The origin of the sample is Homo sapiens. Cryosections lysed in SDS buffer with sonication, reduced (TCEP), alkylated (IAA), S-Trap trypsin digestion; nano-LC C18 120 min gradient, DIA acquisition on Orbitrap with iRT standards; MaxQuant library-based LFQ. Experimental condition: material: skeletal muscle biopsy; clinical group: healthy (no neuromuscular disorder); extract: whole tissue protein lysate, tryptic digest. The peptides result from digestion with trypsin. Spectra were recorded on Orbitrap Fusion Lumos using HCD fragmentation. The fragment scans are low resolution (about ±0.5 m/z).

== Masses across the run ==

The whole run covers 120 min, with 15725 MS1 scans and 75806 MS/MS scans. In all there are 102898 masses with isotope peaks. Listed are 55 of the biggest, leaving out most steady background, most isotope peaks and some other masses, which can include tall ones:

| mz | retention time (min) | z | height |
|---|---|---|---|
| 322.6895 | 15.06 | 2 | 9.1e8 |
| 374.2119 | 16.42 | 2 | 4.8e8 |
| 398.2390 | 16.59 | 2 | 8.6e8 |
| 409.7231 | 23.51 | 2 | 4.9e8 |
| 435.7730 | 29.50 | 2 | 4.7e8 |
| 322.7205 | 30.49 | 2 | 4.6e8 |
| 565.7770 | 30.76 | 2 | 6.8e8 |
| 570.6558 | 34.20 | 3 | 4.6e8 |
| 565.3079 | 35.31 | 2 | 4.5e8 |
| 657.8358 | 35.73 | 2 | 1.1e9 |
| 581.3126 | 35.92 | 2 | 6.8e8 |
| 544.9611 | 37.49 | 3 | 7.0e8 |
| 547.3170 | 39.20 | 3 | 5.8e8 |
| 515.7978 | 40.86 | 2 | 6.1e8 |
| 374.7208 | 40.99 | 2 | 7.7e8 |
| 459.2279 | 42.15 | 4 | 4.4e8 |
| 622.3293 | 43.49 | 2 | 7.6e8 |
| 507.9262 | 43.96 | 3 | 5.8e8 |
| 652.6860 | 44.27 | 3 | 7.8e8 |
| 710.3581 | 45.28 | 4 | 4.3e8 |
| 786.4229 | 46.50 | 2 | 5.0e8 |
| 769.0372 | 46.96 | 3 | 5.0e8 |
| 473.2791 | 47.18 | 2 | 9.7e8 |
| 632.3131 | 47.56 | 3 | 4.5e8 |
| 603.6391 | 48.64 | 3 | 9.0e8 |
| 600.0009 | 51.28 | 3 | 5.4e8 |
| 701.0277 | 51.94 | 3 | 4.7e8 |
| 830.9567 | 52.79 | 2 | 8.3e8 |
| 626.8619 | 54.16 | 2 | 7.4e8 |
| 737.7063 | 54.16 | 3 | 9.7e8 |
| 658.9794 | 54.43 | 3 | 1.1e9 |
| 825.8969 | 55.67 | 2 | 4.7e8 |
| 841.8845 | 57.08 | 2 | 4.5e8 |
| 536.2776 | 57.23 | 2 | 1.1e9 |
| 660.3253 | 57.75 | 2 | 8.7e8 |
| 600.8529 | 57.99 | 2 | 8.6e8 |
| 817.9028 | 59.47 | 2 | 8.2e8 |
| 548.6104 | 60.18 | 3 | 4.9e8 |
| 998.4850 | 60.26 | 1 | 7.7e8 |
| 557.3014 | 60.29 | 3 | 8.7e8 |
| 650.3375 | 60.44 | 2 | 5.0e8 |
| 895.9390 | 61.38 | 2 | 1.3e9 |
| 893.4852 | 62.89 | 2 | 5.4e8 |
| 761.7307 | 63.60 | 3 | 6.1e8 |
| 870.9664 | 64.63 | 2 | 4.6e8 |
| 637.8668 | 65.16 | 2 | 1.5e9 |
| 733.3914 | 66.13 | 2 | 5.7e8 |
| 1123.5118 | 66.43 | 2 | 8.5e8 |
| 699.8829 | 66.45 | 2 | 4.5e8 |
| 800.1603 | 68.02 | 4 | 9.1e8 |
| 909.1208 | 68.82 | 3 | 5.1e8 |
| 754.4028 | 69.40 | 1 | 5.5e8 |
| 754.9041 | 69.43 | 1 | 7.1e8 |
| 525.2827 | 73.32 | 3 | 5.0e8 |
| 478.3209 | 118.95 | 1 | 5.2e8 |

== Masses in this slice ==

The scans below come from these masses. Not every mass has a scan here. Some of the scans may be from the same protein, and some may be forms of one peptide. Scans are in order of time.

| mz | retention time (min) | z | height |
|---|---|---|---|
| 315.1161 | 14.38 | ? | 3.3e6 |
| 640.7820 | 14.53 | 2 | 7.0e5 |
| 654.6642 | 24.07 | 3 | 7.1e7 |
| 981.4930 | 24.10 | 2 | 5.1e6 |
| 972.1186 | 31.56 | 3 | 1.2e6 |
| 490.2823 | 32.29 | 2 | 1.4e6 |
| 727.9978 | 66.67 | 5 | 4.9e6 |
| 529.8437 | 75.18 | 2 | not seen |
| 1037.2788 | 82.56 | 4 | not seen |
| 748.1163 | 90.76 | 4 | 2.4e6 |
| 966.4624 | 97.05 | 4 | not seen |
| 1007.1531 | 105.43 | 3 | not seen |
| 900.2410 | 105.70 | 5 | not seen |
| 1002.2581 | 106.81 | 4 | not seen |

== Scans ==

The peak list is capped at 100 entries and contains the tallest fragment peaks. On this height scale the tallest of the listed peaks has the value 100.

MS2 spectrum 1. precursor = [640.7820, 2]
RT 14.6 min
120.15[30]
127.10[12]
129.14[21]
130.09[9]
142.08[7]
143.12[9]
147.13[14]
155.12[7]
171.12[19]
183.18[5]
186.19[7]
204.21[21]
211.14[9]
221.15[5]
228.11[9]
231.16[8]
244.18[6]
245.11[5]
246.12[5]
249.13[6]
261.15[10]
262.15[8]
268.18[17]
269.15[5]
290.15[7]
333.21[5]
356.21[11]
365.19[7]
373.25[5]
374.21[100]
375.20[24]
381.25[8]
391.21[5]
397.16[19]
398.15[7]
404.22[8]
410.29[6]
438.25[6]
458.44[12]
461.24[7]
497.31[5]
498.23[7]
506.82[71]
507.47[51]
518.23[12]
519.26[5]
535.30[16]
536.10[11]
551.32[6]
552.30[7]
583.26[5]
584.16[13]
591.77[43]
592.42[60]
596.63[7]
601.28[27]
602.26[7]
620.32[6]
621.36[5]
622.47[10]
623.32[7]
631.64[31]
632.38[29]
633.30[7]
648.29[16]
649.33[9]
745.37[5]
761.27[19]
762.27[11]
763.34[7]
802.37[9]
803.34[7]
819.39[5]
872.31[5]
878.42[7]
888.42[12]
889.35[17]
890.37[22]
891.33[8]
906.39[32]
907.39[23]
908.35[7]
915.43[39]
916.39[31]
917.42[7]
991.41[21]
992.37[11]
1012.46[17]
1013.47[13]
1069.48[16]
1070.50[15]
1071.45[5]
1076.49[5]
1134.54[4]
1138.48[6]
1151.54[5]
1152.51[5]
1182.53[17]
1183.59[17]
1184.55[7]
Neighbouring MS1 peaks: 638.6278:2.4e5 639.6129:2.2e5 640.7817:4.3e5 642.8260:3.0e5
Leading candidate: FAALDNEEEDK
Reliability: fairly confident
Alternatives: none
Source protein: ATP-binding cassette sub-family F member 1 (ABCF1, Q8NE71)
Interpreted peaks: 129.14 [y1-H2O] | 147.13 [y1] | 244.18 [y2-H2O] | 290.15 [b3] | 374.21 [y3-NH3] | 391.21 [y3] | 518.23 [b5] | 519.26 [b5 iso1] | 631.64 [p-H2O++] | 745.37 [y6-H2O] | 761.27 [b7] | 762.27 [b7 iso1] | 872.31 [b8-H2O] | 878.42 [y7] | 890.37 [b8] | 891.33 [b8 iso1] | 991.41 [y8] | 992.37 [y8 iso1] | 1134.54 [b10]

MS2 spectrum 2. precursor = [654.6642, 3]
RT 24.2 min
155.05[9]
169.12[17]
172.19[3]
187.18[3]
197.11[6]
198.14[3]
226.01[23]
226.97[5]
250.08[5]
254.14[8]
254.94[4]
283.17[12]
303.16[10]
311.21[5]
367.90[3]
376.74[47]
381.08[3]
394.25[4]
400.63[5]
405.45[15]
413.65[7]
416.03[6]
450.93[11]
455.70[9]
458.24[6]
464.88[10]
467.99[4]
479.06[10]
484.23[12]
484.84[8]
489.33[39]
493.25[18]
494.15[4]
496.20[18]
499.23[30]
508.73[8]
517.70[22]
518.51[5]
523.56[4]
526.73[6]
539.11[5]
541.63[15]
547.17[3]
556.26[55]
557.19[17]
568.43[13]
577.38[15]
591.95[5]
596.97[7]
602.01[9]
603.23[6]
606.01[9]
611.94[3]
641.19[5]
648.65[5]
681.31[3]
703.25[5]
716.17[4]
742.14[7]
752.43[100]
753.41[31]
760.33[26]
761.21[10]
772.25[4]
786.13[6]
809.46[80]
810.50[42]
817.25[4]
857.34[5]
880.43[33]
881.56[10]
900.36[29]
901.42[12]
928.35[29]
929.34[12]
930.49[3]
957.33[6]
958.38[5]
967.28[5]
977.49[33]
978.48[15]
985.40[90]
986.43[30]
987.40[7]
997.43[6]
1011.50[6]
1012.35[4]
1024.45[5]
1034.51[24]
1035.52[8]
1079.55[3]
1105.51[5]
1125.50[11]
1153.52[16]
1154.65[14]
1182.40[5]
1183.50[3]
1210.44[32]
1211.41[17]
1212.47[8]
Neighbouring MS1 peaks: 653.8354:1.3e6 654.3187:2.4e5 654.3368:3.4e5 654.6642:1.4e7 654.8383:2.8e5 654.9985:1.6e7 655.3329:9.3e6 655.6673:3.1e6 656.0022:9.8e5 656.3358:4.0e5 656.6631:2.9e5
Leading candidate: SGDRGETGPAGPAGPVGPVGAR
Reliability: confident
Alternatives: none
Source protein: Collagen alpha-1(I) chain (COL1A1, P02452)
Interpreted peaks: 250.08 [y5++] | 303.16 [y3] | 376.74 [y8++] | 405.45 [y9++] | 464.88 [b10++] | 484.23 [b11-H2O++] | 489.33 [y11++] | 493.25 [b11++] | 499.23 [y5] | 517.70 [y12++] | 541.63 [b12++] | 556.26 [y6] | 557.19 [y6 iso1] | 568.43 [b13-H2O++ or y19+++] | 577.38 [b13++] | 602.01 [y14++] | 606.01 [b14++] | 703.25 [b7] | 752.43 [y8] | 753.41 [y8 iso1] | 760.33 [b8] | 761.21 [b8 iso1] | 809.46 [y9] | 810.50 [y9 iso1] | 857.34 [b9] | 880.43 [y10] | 881.56 [y10 iso1] | 900.36 [a10 or y20-H2O++] | 928.35 [b10] | 929.34 [b10 iso1] | 977.49 [y11] | 978.48 [y11 iso1] | 985.40 [b11] | 986.43 [b11 iso1] | 1034.51 [y12] | 1035.52 [y12 iso1] | 1105.51 [y13] | 1153.52 [b13] | 1154.65 [b13 iso1] | 1210.44 [b14] | 1211.41 [b14 iso1]

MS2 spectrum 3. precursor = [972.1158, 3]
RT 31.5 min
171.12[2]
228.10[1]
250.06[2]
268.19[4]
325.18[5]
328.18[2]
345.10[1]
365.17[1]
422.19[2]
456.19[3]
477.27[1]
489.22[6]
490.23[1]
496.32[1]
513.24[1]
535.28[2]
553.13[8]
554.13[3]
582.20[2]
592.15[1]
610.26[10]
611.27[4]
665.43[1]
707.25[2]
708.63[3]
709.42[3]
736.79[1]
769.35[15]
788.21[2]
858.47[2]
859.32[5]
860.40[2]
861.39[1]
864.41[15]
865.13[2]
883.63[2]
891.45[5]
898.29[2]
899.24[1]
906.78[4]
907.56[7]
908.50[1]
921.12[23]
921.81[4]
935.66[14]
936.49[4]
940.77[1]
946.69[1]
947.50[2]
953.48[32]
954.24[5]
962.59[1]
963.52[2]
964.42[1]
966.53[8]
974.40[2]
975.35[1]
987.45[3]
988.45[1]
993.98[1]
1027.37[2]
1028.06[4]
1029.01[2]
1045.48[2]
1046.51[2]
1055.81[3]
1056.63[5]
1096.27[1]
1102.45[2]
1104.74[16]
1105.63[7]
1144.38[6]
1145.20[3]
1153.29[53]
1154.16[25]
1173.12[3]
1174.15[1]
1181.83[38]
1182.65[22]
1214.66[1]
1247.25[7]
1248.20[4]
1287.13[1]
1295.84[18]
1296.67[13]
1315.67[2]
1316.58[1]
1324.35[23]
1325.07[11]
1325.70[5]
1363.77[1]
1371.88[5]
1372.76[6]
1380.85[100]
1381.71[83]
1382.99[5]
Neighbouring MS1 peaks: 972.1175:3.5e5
Leading candidate: GPP(ox)GPMGPPGLAGPP(ox)GESGREGAP(ox)GAEGSP(ox)GR
Reliability: tentative
Alternatives: GP(ox)PGPMGPPGLAGPP(ox)GESGREGAP(ox)GAEGSP(ox)GR, doubtful
The fragments leave the site open.
Source protein: Collagen alpha-1(I) chain (COL1A1, P02452), if the peptide is right
Interpreted peaks (first sequence): 268.19 [b3] | 325.18 [b4] | 422.19 [b5] | 489.22 [y5] | 490.23 [y5 iso1] | 553.13 [b6] | 554.13 [b6 iso1] | 610.26 [b7] | 611.27 [b7 iso1] | 707.25 [b8] | 769.35 [y25+++] | 859.32 [y9] | 860.40 [y9 iso1] | 864.41 [y28+++] | 921.12 [y30+++] | 935.66 [y20++] | 953.48 [y31+++] | 974.40 [b11] | 975.35 [b11 iso1] | 987.45 [y11] | 988.45 [y11 iso1] | 1045.48 [b12] | 1046.51 [b12 iso1] | 1102.45 [b13] | 1104.74 [y24++ or b25-H2O++] | 1153.29 [y25++] | 1181.83 [y26++] | 1247.25 [y27++] | 1295.84 [y28++] | 1324.35 [y29++] | 1380.85 [y30++]

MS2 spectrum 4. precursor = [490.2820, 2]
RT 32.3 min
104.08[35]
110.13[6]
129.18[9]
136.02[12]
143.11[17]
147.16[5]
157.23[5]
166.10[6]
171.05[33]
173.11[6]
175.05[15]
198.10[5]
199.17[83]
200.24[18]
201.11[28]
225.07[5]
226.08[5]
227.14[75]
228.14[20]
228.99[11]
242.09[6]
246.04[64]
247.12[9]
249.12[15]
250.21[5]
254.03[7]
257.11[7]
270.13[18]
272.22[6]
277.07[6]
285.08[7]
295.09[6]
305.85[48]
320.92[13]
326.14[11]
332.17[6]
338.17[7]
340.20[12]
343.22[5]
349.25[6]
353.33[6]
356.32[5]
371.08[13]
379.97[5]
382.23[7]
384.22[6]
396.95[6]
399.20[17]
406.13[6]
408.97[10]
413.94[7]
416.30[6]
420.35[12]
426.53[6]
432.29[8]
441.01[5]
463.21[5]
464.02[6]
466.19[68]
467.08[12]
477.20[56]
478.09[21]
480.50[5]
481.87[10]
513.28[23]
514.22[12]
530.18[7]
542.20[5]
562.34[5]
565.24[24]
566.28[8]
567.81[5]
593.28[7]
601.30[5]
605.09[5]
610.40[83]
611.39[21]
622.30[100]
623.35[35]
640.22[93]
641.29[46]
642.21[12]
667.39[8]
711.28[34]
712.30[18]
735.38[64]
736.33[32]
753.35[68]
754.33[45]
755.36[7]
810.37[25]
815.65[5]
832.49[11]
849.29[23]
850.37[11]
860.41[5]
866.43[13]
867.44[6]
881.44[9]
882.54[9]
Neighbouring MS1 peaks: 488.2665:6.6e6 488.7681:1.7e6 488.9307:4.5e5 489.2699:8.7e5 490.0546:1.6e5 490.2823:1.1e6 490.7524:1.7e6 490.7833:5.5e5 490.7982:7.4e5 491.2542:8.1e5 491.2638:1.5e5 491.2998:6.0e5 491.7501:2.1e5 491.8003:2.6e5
Leading candidate: LLIYGASSR
Reliability: confident
Alternatives: none
Source protein: Immunoglobulin kappa variable 3-20 (IGKV3-20, P01619)
Interpreted peaks: 136.02 [imm Y] | 175.05 [y1] | 199.17 [a2] | 227.14 [b2] | 320.92 [y6++] | 332.17 [y3-NH3] | 340.20 [b3] | 349.25 [y3] | 420.35 [y4] | 477.20 [y5] | 478.09 [y5 iso1] | 640.22 [y6] | 641.29 [y6 iso1] | 753.35 [y7] | 866.43 [y8] | 867.44 [y8 iso1]

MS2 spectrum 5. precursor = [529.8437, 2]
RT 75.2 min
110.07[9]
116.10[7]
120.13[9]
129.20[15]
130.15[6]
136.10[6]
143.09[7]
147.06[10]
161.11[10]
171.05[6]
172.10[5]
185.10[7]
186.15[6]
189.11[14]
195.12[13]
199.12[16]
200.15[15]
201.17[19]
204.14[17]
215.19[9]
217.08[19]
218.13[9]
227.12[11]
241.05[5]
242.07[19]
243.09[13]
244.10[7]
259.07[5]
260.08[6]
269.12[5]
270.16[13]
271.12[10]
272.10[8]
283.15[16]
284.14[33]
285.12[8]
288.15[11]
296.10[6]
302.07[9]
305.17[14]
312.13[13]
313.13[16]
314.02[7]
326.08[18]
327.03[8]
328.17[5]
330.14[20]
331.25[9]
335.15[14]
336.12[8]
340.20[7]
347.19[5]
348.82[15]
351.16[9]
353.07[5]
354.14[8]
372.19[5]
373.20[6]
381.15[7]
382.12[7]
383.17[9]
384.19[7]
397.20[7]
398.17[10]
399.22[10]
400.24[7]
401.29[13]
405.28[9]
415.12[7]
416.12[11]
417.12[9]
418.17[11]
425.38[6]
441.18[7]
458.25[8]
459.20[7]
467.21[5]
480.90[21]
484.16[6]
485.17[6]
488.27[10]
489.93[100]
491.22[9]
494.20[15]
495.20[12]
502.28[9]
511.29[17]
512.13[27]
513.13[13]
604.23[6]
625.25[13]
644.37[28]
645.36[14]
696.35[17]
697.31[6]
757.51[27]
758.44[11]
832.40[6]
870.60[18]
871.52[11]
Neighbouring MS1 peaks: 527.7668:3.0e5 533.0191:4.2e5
Leading candidate: STLLLLLTGK
Reliability: confident
Alternatives: none
Source protein: ATP-binding cassette sub-family F member 1 (ABCF1, Q8NE71)
Interpreted peaks: 147.06 [y1] | 161.11 [a2] | 171.05 [b2-H2O] | 189.11 [b2] | 204.14 [y2] | 284.14 [b3-H2O] | 288.15 [y3-NH3] | 302.07 [b3] | 305.17 [y3] | 397.20 [b4-H2O] | 418.17 [y4] | 644.37 [y6] | 645.36 [y6 iso1] | 757.51 [y7] | 758.44 [y7 iso1] | 870.60 [y8] | 871.52 [y8 iso1]

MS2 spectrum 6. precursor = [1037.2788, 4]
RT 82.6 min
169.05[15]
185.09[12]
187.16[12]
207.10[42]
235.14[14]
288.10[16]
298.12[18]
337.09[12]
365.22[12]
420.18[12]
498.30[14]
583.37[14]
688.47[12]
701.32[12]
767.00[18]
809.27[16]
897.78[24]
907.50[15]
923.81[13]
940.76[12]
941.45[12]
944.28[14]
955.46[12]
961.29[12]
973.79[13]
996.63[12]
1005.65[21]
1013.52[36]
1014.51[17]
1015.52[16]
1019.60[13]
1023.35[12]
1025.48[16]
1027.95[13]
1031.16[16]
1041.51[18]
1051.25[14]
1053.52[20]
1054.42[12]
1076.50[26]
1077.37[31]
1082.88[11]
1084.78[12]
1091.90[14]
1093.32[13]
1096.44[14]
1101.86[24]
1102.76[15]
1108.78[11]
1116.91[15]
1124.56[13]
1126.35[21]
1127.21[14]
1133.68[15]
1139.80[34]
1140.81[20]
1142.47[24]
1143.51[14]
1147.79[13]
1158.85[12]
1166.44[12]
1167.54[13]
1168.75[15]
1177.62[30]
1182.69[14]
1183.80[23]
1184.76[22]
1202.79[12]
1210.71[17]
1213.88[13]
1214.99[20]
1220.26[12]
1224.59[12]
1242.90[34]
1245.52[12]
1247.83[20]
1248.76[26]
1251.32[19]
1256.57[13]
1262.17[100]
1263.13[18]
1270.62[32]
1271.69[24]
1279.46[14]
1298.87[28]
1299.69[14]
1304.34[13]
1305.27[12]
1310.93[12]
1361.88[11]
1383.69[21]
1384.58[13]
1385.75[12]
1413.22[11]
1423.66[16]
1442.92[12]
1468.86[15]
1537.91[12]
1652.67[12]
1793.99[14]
Leading candidate: SFQGPVLIGSSHGGVN(deam)IEDVAAESPEAIIKEPIDIEEGIK
Reliability: tentative
Alternatives: SFQGPVLIGSSHGGVNIEDVAAESPEAIIKEPIDIEEGIK via the M+1 peak, doubtful
The extra dalton could be deamidation or an isotope peak.
Source protein: Succinate--CoA ligase [ADP-forming] subunit beta, mitochondrial (SUCLA2, Q9P2R7), if the peptide is right
Interpreted peaks (first sequence): 207.10 [a2] | 235.14 [b2] | 288.10 [y5++] | 420.18 [b4] | 688.47 [y6] | 1005.65 [y18++] | 1013.52 [y9] | 1014.51 [y9 iso1] | 1076.50 [y20++] | 1077.37 [y31-H2O+++ or b32+++] | 1124.56 [y10-H2O or b23-H2O++] | 1126.35 [y21++] | 1133.68 [b23++] | 1139.80 [y33+++] | 1142.47 [y10] | 1143.51 [y10 iso1] | 1183.80 [y22++] | 1210.71 [b12 or y35+++] | 1242.90 [y36+++] | 1262.17 [y37+++] | 1270.62 [y11] | 1271.69 [y11 iso1] | 1383.69 [y12] | 1384.58 [y12 iso1] | 1423.66 [b15] | 1468.86 [y28++] | 1652.67 [y32++] | 1793.99 [y16]

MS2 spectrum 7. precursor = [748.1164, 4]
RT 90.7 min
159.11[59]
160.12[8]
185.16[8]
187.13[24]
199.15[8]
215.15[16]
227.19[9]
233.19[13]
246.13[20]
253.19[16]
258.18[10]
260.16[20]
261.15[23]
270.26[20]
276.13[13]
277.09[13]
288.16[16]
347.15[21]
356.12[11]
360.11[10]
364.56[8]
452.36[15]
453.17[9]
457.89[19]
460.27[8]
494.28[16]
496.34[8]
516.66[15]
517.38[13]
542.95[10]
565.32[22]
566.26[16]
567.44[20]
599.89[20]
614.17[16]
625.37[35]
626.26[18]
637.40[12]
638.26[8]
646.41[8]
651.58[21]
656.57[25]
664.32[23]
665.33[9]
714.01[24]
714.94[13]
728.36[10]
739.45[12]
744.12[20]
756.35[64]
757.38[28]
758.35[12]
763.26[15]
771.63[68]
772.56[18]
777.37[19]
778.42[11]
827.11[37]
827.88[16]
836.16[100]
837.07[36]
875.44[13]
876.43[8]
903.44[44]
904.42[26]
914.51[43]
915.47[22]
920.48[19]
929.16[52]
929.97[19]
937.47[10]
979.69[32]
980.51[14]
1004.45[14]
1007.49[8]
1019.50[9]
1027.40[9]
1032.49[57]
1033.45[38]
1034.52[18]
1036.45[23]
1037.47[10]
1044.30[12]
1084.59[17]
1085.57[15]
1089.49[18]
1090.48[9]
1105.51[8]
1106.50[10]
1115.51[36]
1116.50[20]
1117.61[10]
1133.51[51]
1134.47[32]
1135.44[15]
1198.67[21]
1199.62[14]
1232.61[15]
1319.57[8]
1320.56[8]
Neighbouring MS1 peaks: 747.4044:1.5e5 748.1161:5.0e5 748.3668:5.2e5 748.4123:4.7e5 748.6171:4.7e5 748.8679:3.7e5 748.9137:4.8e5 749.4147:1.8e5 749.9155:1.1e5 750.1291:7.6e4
Leading candidate: LRPEEMFETWEDDLNGIHIVAFAEK
Reliability: confident
Alternatives: none
Source protein: Calsequestrin-2 (CASQ2, O14958)
Interpreted peaks: 159.11 [imm W] | 253.19 [b2-NH3] | 258.18 [y2-H2O] | 270.26 [b2] | 276.13 [y2] | 347.15 [y3] | 452.36 [b7++] | 457.89 [y8++] | 494.28 [y4] | 496.34 [b4] | 542.95 [y10++] | 565.32 [y5] | 567.44 [b9++] | 599.89 [y11++] | 625.37 [b5] | 626.26 [b5 iso1] | 646.41 [y6-H2O] | 656.57 [y12++] | 664.32 [y6] | 665.33 [y6 iso1] | 714.01 [y13++] | 728.36 [a6] | 756.35 [b6] | 757.38 [b6 iso1] | 771.63 [y14++] | 777.37 [y7] | 778.42 [y7 iso1] | 836.16 [y15++] | 875.44 [a7 or y22+++] | 903.44 [b7] | 904.42 [b7 iso1] | 914.51 [y8] | 915.47 [y8 iso1] | 929.16 [y16++] | 979.69 [y17++] | 1004.45 [a8] | 1032.49 [b8] | 1033.45 [b8 iso1] | 1044.30 [y18++] | 1084.59 [y10] | 1085.57 [y10 iso1] | 1105.51 [a9] | 1115.51 [b9-H2O] | 1133.51 [b9] | 1134.47 [b9 iso1] | 1198.67 [y11] | 1199.62 [y11 iso1] | 1319.57 [b10]

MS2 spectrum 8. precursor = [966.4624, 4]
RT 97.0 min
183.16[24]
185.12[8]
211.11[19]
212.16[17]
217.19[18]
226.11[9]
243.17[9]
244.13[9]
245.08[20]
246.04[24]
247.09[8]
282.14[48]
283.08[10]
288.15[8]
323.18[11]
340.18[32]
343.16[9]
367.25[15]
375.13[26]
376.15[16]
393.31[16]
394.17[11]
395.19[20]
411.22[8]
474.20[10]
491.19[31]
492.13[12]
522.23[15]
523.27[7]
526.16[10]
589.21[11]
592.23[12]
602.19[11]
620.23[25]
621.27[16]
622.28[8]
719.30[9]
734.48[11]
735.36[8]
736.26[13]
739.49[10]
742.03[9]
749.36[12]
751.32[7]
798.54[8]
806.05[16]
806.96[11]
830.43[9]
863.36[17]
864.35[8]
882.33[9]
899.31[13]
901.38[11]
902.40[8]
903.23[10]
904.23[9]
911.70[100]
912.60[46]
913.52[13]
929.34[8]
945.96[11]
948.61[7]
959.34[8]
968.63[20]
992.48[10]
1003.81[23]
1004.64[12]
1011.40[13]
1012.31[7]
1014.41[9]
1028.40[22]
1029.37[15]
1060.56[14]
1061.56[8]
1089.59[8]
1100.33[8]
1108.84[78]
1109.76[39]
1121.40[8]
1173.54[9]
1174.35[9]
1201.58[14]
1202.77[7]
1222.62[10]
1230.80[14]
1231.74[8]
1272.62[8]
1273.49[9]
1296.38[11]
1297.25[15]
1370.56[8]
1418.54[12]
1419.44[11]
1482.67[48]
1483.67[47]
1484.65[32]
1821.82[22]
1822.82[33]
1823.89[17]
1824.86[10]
Leading candidate: MNEVDFYEPFMDEPIAIPNKPYTEEELVEFVK
Reliability: confident
Alternatives: none
Source protein: Calsequestrin-2 (CASQ2, O14958)
Interpreted peaks: 246.04 [y2 or b2] | 375.13 [b3 or y3-H2O] | 393.31 [y3] | 474.20 [b4] | 522.23 [y4] | 589.21 [b5] | 719.30 [b6-NH3] | 734.48 [y6] | 736.26 [b6] | 739.49 [y19+++] | 742.03 [y12++] | 806.05 [y13++] | 863.36 [y7] | 864.35 [y7 iso1] | 882.33 [b7-NH3] | 899.31 [b7] | 911.70 [y15++] | 929.34 [b15++] | 945.96 [y24+++] | 992.48 [y8] | 1003.81 [y17++] | 1011.40 [b8-NH3] | 1012.31 [b8-NH3 iso1] | 1028.40 [b8] | 1029.37 [b8 iso1] | 1060.56 [y18++] | 1108.84 [y19++] | 1121.40 [y9] | 1173.54 [y20++] | 1222.62 [y10] | 1230.80 [y21++ or b21-H2O++] | 1272.62 [b10] | 1296.38 [y22++] | 1418.54 [y24++] | 1482.67 [y12] | 1483.67 [y12 iso1] | 1821.82 [y15]

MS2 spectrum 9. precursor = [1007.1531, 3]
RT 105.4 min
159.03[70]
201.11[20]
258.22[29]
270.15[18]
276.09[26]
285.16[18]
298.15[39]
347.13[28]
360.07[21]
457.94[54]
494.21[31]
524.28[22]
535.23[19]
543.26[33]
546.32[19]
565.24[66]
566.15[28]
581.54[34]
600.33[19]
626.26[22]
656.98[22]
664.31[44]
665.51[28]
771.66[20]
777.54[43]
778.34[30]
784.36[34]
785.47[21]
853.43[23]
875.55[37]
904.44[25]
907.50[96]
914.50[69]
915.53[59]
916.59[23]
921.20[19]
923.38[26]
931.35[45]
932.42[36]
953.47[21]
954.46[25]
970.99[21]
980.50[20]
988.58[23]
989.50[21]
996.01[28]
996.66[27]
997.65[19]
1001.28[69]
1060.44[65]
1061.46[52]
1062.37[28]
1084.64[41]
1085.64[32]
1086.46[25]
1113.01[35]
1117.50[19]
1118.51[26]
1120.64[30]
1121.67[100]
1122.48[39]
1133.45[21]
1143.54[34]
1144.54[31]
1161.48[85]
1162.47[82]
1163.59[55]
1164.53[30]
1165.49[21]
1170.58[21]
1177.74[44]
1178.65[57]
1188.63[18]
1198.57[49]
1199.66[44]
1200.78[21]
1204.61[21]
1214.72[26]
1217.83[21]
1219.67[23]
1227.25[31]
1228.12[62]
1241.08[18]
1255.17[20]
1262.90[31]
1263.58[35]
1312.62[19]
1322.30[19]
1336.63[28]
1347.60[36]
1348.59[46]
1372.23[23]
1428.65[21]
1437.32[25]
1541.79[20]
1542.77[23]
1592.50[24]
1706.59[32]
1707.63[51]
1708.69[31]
Leading candidate: LRPEE(me)M(ox)FETWEDDLNGIHIVAFAEK
Reliability: doubtful
Alternatives: LRPE(me)EM(ox)FETWEDDLNGIHIVAFAEK, doubtful; LR(me)PEEM(ox)FETWEDDLNGIHIVAFAEK, doubtful; LRPEEM(ox)FE(me)TWEDDLNGIHIVAFAEK, doubtful
The fragments leave the site open.
Source protein: Calsequestrin-2 (CASQ2, O14958)
Interpreted peaks (first sequence): 159.03 [imm W] | 258.22 [y2-H2O] | 270.15 [b2] | 276.09 [y2] | 347.13 [y3] | 457.94 [y8++] | 494.21 [y4] | 565.24 [y5] | 566.15 [y5 iso1] | 664.31 [y6] | 771.66 [y14++] | 777.54 [y7] | 914.50 [y8] | 1001.28 [p-H2O+++] | 1084.64 [y10] | 1085.64 [y10 iso1] | 1113.01 [b18-H2O++] | 1117.50 [y19++] | 1178.65 [b19++] | 1198.57 [y11] | 1199.66 [y11 iso1] | 1228.12 [b20++] | 1262.90 [y21++] | 1263.58 [b21++] | 1428.65 [b24-NH3++ or b24-H2O++] | 1437.32 [b24++] | 1541.79 [y14] | 1542.77 [y14 iso1]

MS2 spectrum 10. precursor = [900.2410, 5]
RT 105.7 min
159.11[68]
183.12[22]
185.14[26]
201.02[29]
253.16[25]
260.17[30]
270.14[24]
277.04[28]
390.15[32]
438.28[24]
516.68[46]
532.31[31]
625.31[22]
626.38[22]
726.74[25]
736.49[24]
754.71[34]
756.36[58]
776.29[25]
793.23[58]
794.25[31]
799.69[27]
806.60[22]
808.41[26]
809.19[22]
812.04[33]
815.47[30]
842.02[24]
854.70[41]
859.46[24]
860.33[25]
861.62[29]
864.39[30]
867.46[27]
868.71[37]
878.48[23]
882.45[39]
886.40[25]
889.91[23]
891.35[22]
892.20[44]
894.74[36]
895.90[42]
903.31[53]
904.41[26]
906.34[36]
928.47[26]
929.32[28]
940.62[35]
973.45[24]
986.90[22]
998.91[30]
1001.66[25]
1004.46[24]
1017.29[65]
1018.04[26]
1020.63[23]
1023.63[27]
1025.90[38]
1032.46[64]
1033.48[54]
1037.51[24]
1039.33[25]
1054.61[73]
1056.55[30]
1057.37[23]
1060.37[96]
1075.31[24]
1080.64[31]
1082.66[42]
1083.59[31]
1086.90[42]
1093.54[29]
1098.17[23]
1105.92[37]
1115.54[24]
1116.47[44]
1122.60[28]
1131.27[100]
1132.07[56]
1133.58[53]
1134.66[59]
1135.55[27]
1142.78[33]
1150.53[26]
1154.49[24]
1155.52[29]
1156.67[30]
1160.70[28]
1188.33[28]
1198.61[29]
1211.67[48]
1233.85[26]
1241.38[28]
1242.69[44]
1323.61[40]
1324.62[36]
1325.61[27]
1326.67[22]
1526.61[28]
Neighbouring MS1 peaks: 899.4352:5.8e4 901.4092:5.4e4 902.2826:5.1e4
Leading candidate: LRPEEMFETWEDDLNGIHIVAFAEKSDPDGYEFLEILK via the M+1 peak
Reliability: leaning
Alternatives: LRPEEMFETWEDDLN(deam)GIHIVAFAEKSDPDGYEFLEILK, doubtful
The extra dalton could be deamidation or an isotope peak.
Source protein: Calsequestrin-2 (CASQ2, O14958)
Interpreted peaks (first sequence): 159.11 [imm W] | 253.16 [b2-NH3] | 260.17 [y2] | 270.14 [b2] | 516.68 [b8++] | 625.31 [b5] | 756.36 [b6] | 776.29 [b19+++] | 886.40 [b7-NH3] | 891.35 [y7] | 903.31 [b7] | 904.41 [b7 iso1] | 1004.46 [a8] | 1032.46 [b8] | 1037.51 [y8-NH3] | 1054.61 [y8] | 1093.54 [y9-H2O] | 1115.54 [b9-H2O] | 1133.58 [b9] | 1142.78 [y20++] | 1154.49 [b19-H2O++] | 1323.61 [y11] | 1324.62 [y11 iso1]

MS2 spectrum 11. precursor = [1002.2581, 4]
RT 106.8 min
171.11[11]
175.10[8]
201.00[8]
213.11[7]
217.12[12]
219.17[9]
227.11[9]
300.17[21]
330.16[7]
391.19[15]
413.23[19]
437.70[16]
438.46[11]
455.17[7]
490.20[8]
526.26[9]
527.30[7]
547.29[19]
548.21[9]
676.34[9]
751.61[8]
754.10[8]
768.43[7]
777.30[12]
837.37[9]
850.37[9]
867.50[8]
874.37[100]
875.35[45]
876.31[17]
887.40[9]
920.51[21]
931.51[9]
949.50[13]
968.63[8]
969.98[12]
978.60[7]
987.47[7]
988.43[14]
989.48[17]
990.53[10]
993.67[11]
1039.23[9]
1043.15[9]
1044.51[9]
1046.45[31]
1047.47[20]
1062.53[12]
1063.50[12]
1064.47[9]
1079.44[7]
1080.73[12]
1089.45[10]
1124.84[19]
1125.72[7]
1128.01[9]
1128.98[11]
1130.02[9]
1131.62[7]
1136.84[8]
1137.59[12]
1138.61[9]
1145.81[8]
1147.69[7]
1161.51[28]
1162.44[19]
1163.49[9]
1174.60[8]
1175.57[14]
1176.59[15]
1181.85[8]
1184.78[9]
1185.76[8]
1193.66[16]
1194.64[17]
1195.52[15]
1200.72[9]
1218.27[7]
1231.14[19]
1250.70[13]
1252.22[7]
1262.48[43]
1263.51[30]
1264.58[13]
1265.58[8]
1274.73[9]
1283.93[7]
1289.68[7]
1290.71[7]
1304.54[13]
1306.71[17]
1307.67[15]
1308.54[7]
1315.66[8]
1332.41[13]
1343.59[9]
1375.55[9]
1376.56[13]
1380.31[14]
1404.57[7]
Leading candidate: unknown

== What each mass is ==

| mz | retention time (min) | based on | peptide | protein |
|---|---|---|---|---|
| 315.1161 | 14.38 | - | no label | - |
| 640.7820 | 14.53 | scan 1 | FAALDNEEEDK | ABCF1 |
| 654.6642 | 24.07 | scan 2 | SGDRGETGPAGPAGPVGPVGAR | COL1A1 |
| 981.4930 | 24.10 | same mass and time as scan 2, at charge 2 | SGDRGETGPAGPAGPVGPVGAR | COL1A1 |
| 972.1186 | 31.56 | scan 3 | GPP(ox)GPMGPPGLAGPP(ox)GESGREGAP(ox)GAEGSP(ox)GR (uncertain) | COL1A1, if the peptide is right |
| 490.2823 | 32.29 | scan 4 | LLIYGASSR | IGKV3-20 |
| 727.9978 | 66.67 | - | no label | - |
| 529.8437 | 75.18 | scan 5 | STLLLLLTGK | ABCF1 |
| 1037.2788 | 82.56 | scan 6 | SFQGPVLIGSSHGGVN(deam)IEDVAAESPEAIIKEPIDIEEGIK (only a guess) | SUCLA2, if the peptide is right |
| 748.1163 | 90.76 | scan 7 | LRPEEMFETWEDDLNGIHIVAFAEK | CASQ2 |
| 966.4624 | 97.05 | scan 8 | MNEVDFYEPFMDEPIAIPNKPYTEEELVEFVK | CASQ2 |
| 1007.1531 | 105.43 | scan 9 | LRPEE(me)M(ox)FETWEDDLNGIHIVAFAEK (site uncertain) | CASQ2 |
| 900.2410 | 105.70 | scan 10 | LRPEEMFETWEDDLNGIHIVAFAEKSDPDGYEFLEILK via the M+1 peak (uncertain) | CASQ2 |
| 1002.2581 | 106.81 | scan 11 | no label | - |

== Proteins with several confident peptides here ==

- Scans 1 and 5: 2 peptides of ATP-binding cassette sub-family F member 1 (ABCF1, Q8NE71). These scans cover residues 193-203 and 665-674 of its 845 residues.
- Scans 7, 8, 9 and 10: 3 peptides of Calsequestrin-2 (CASQ2, O14958). These scans cover residues 211-242 and 252-289 of its 399 residues.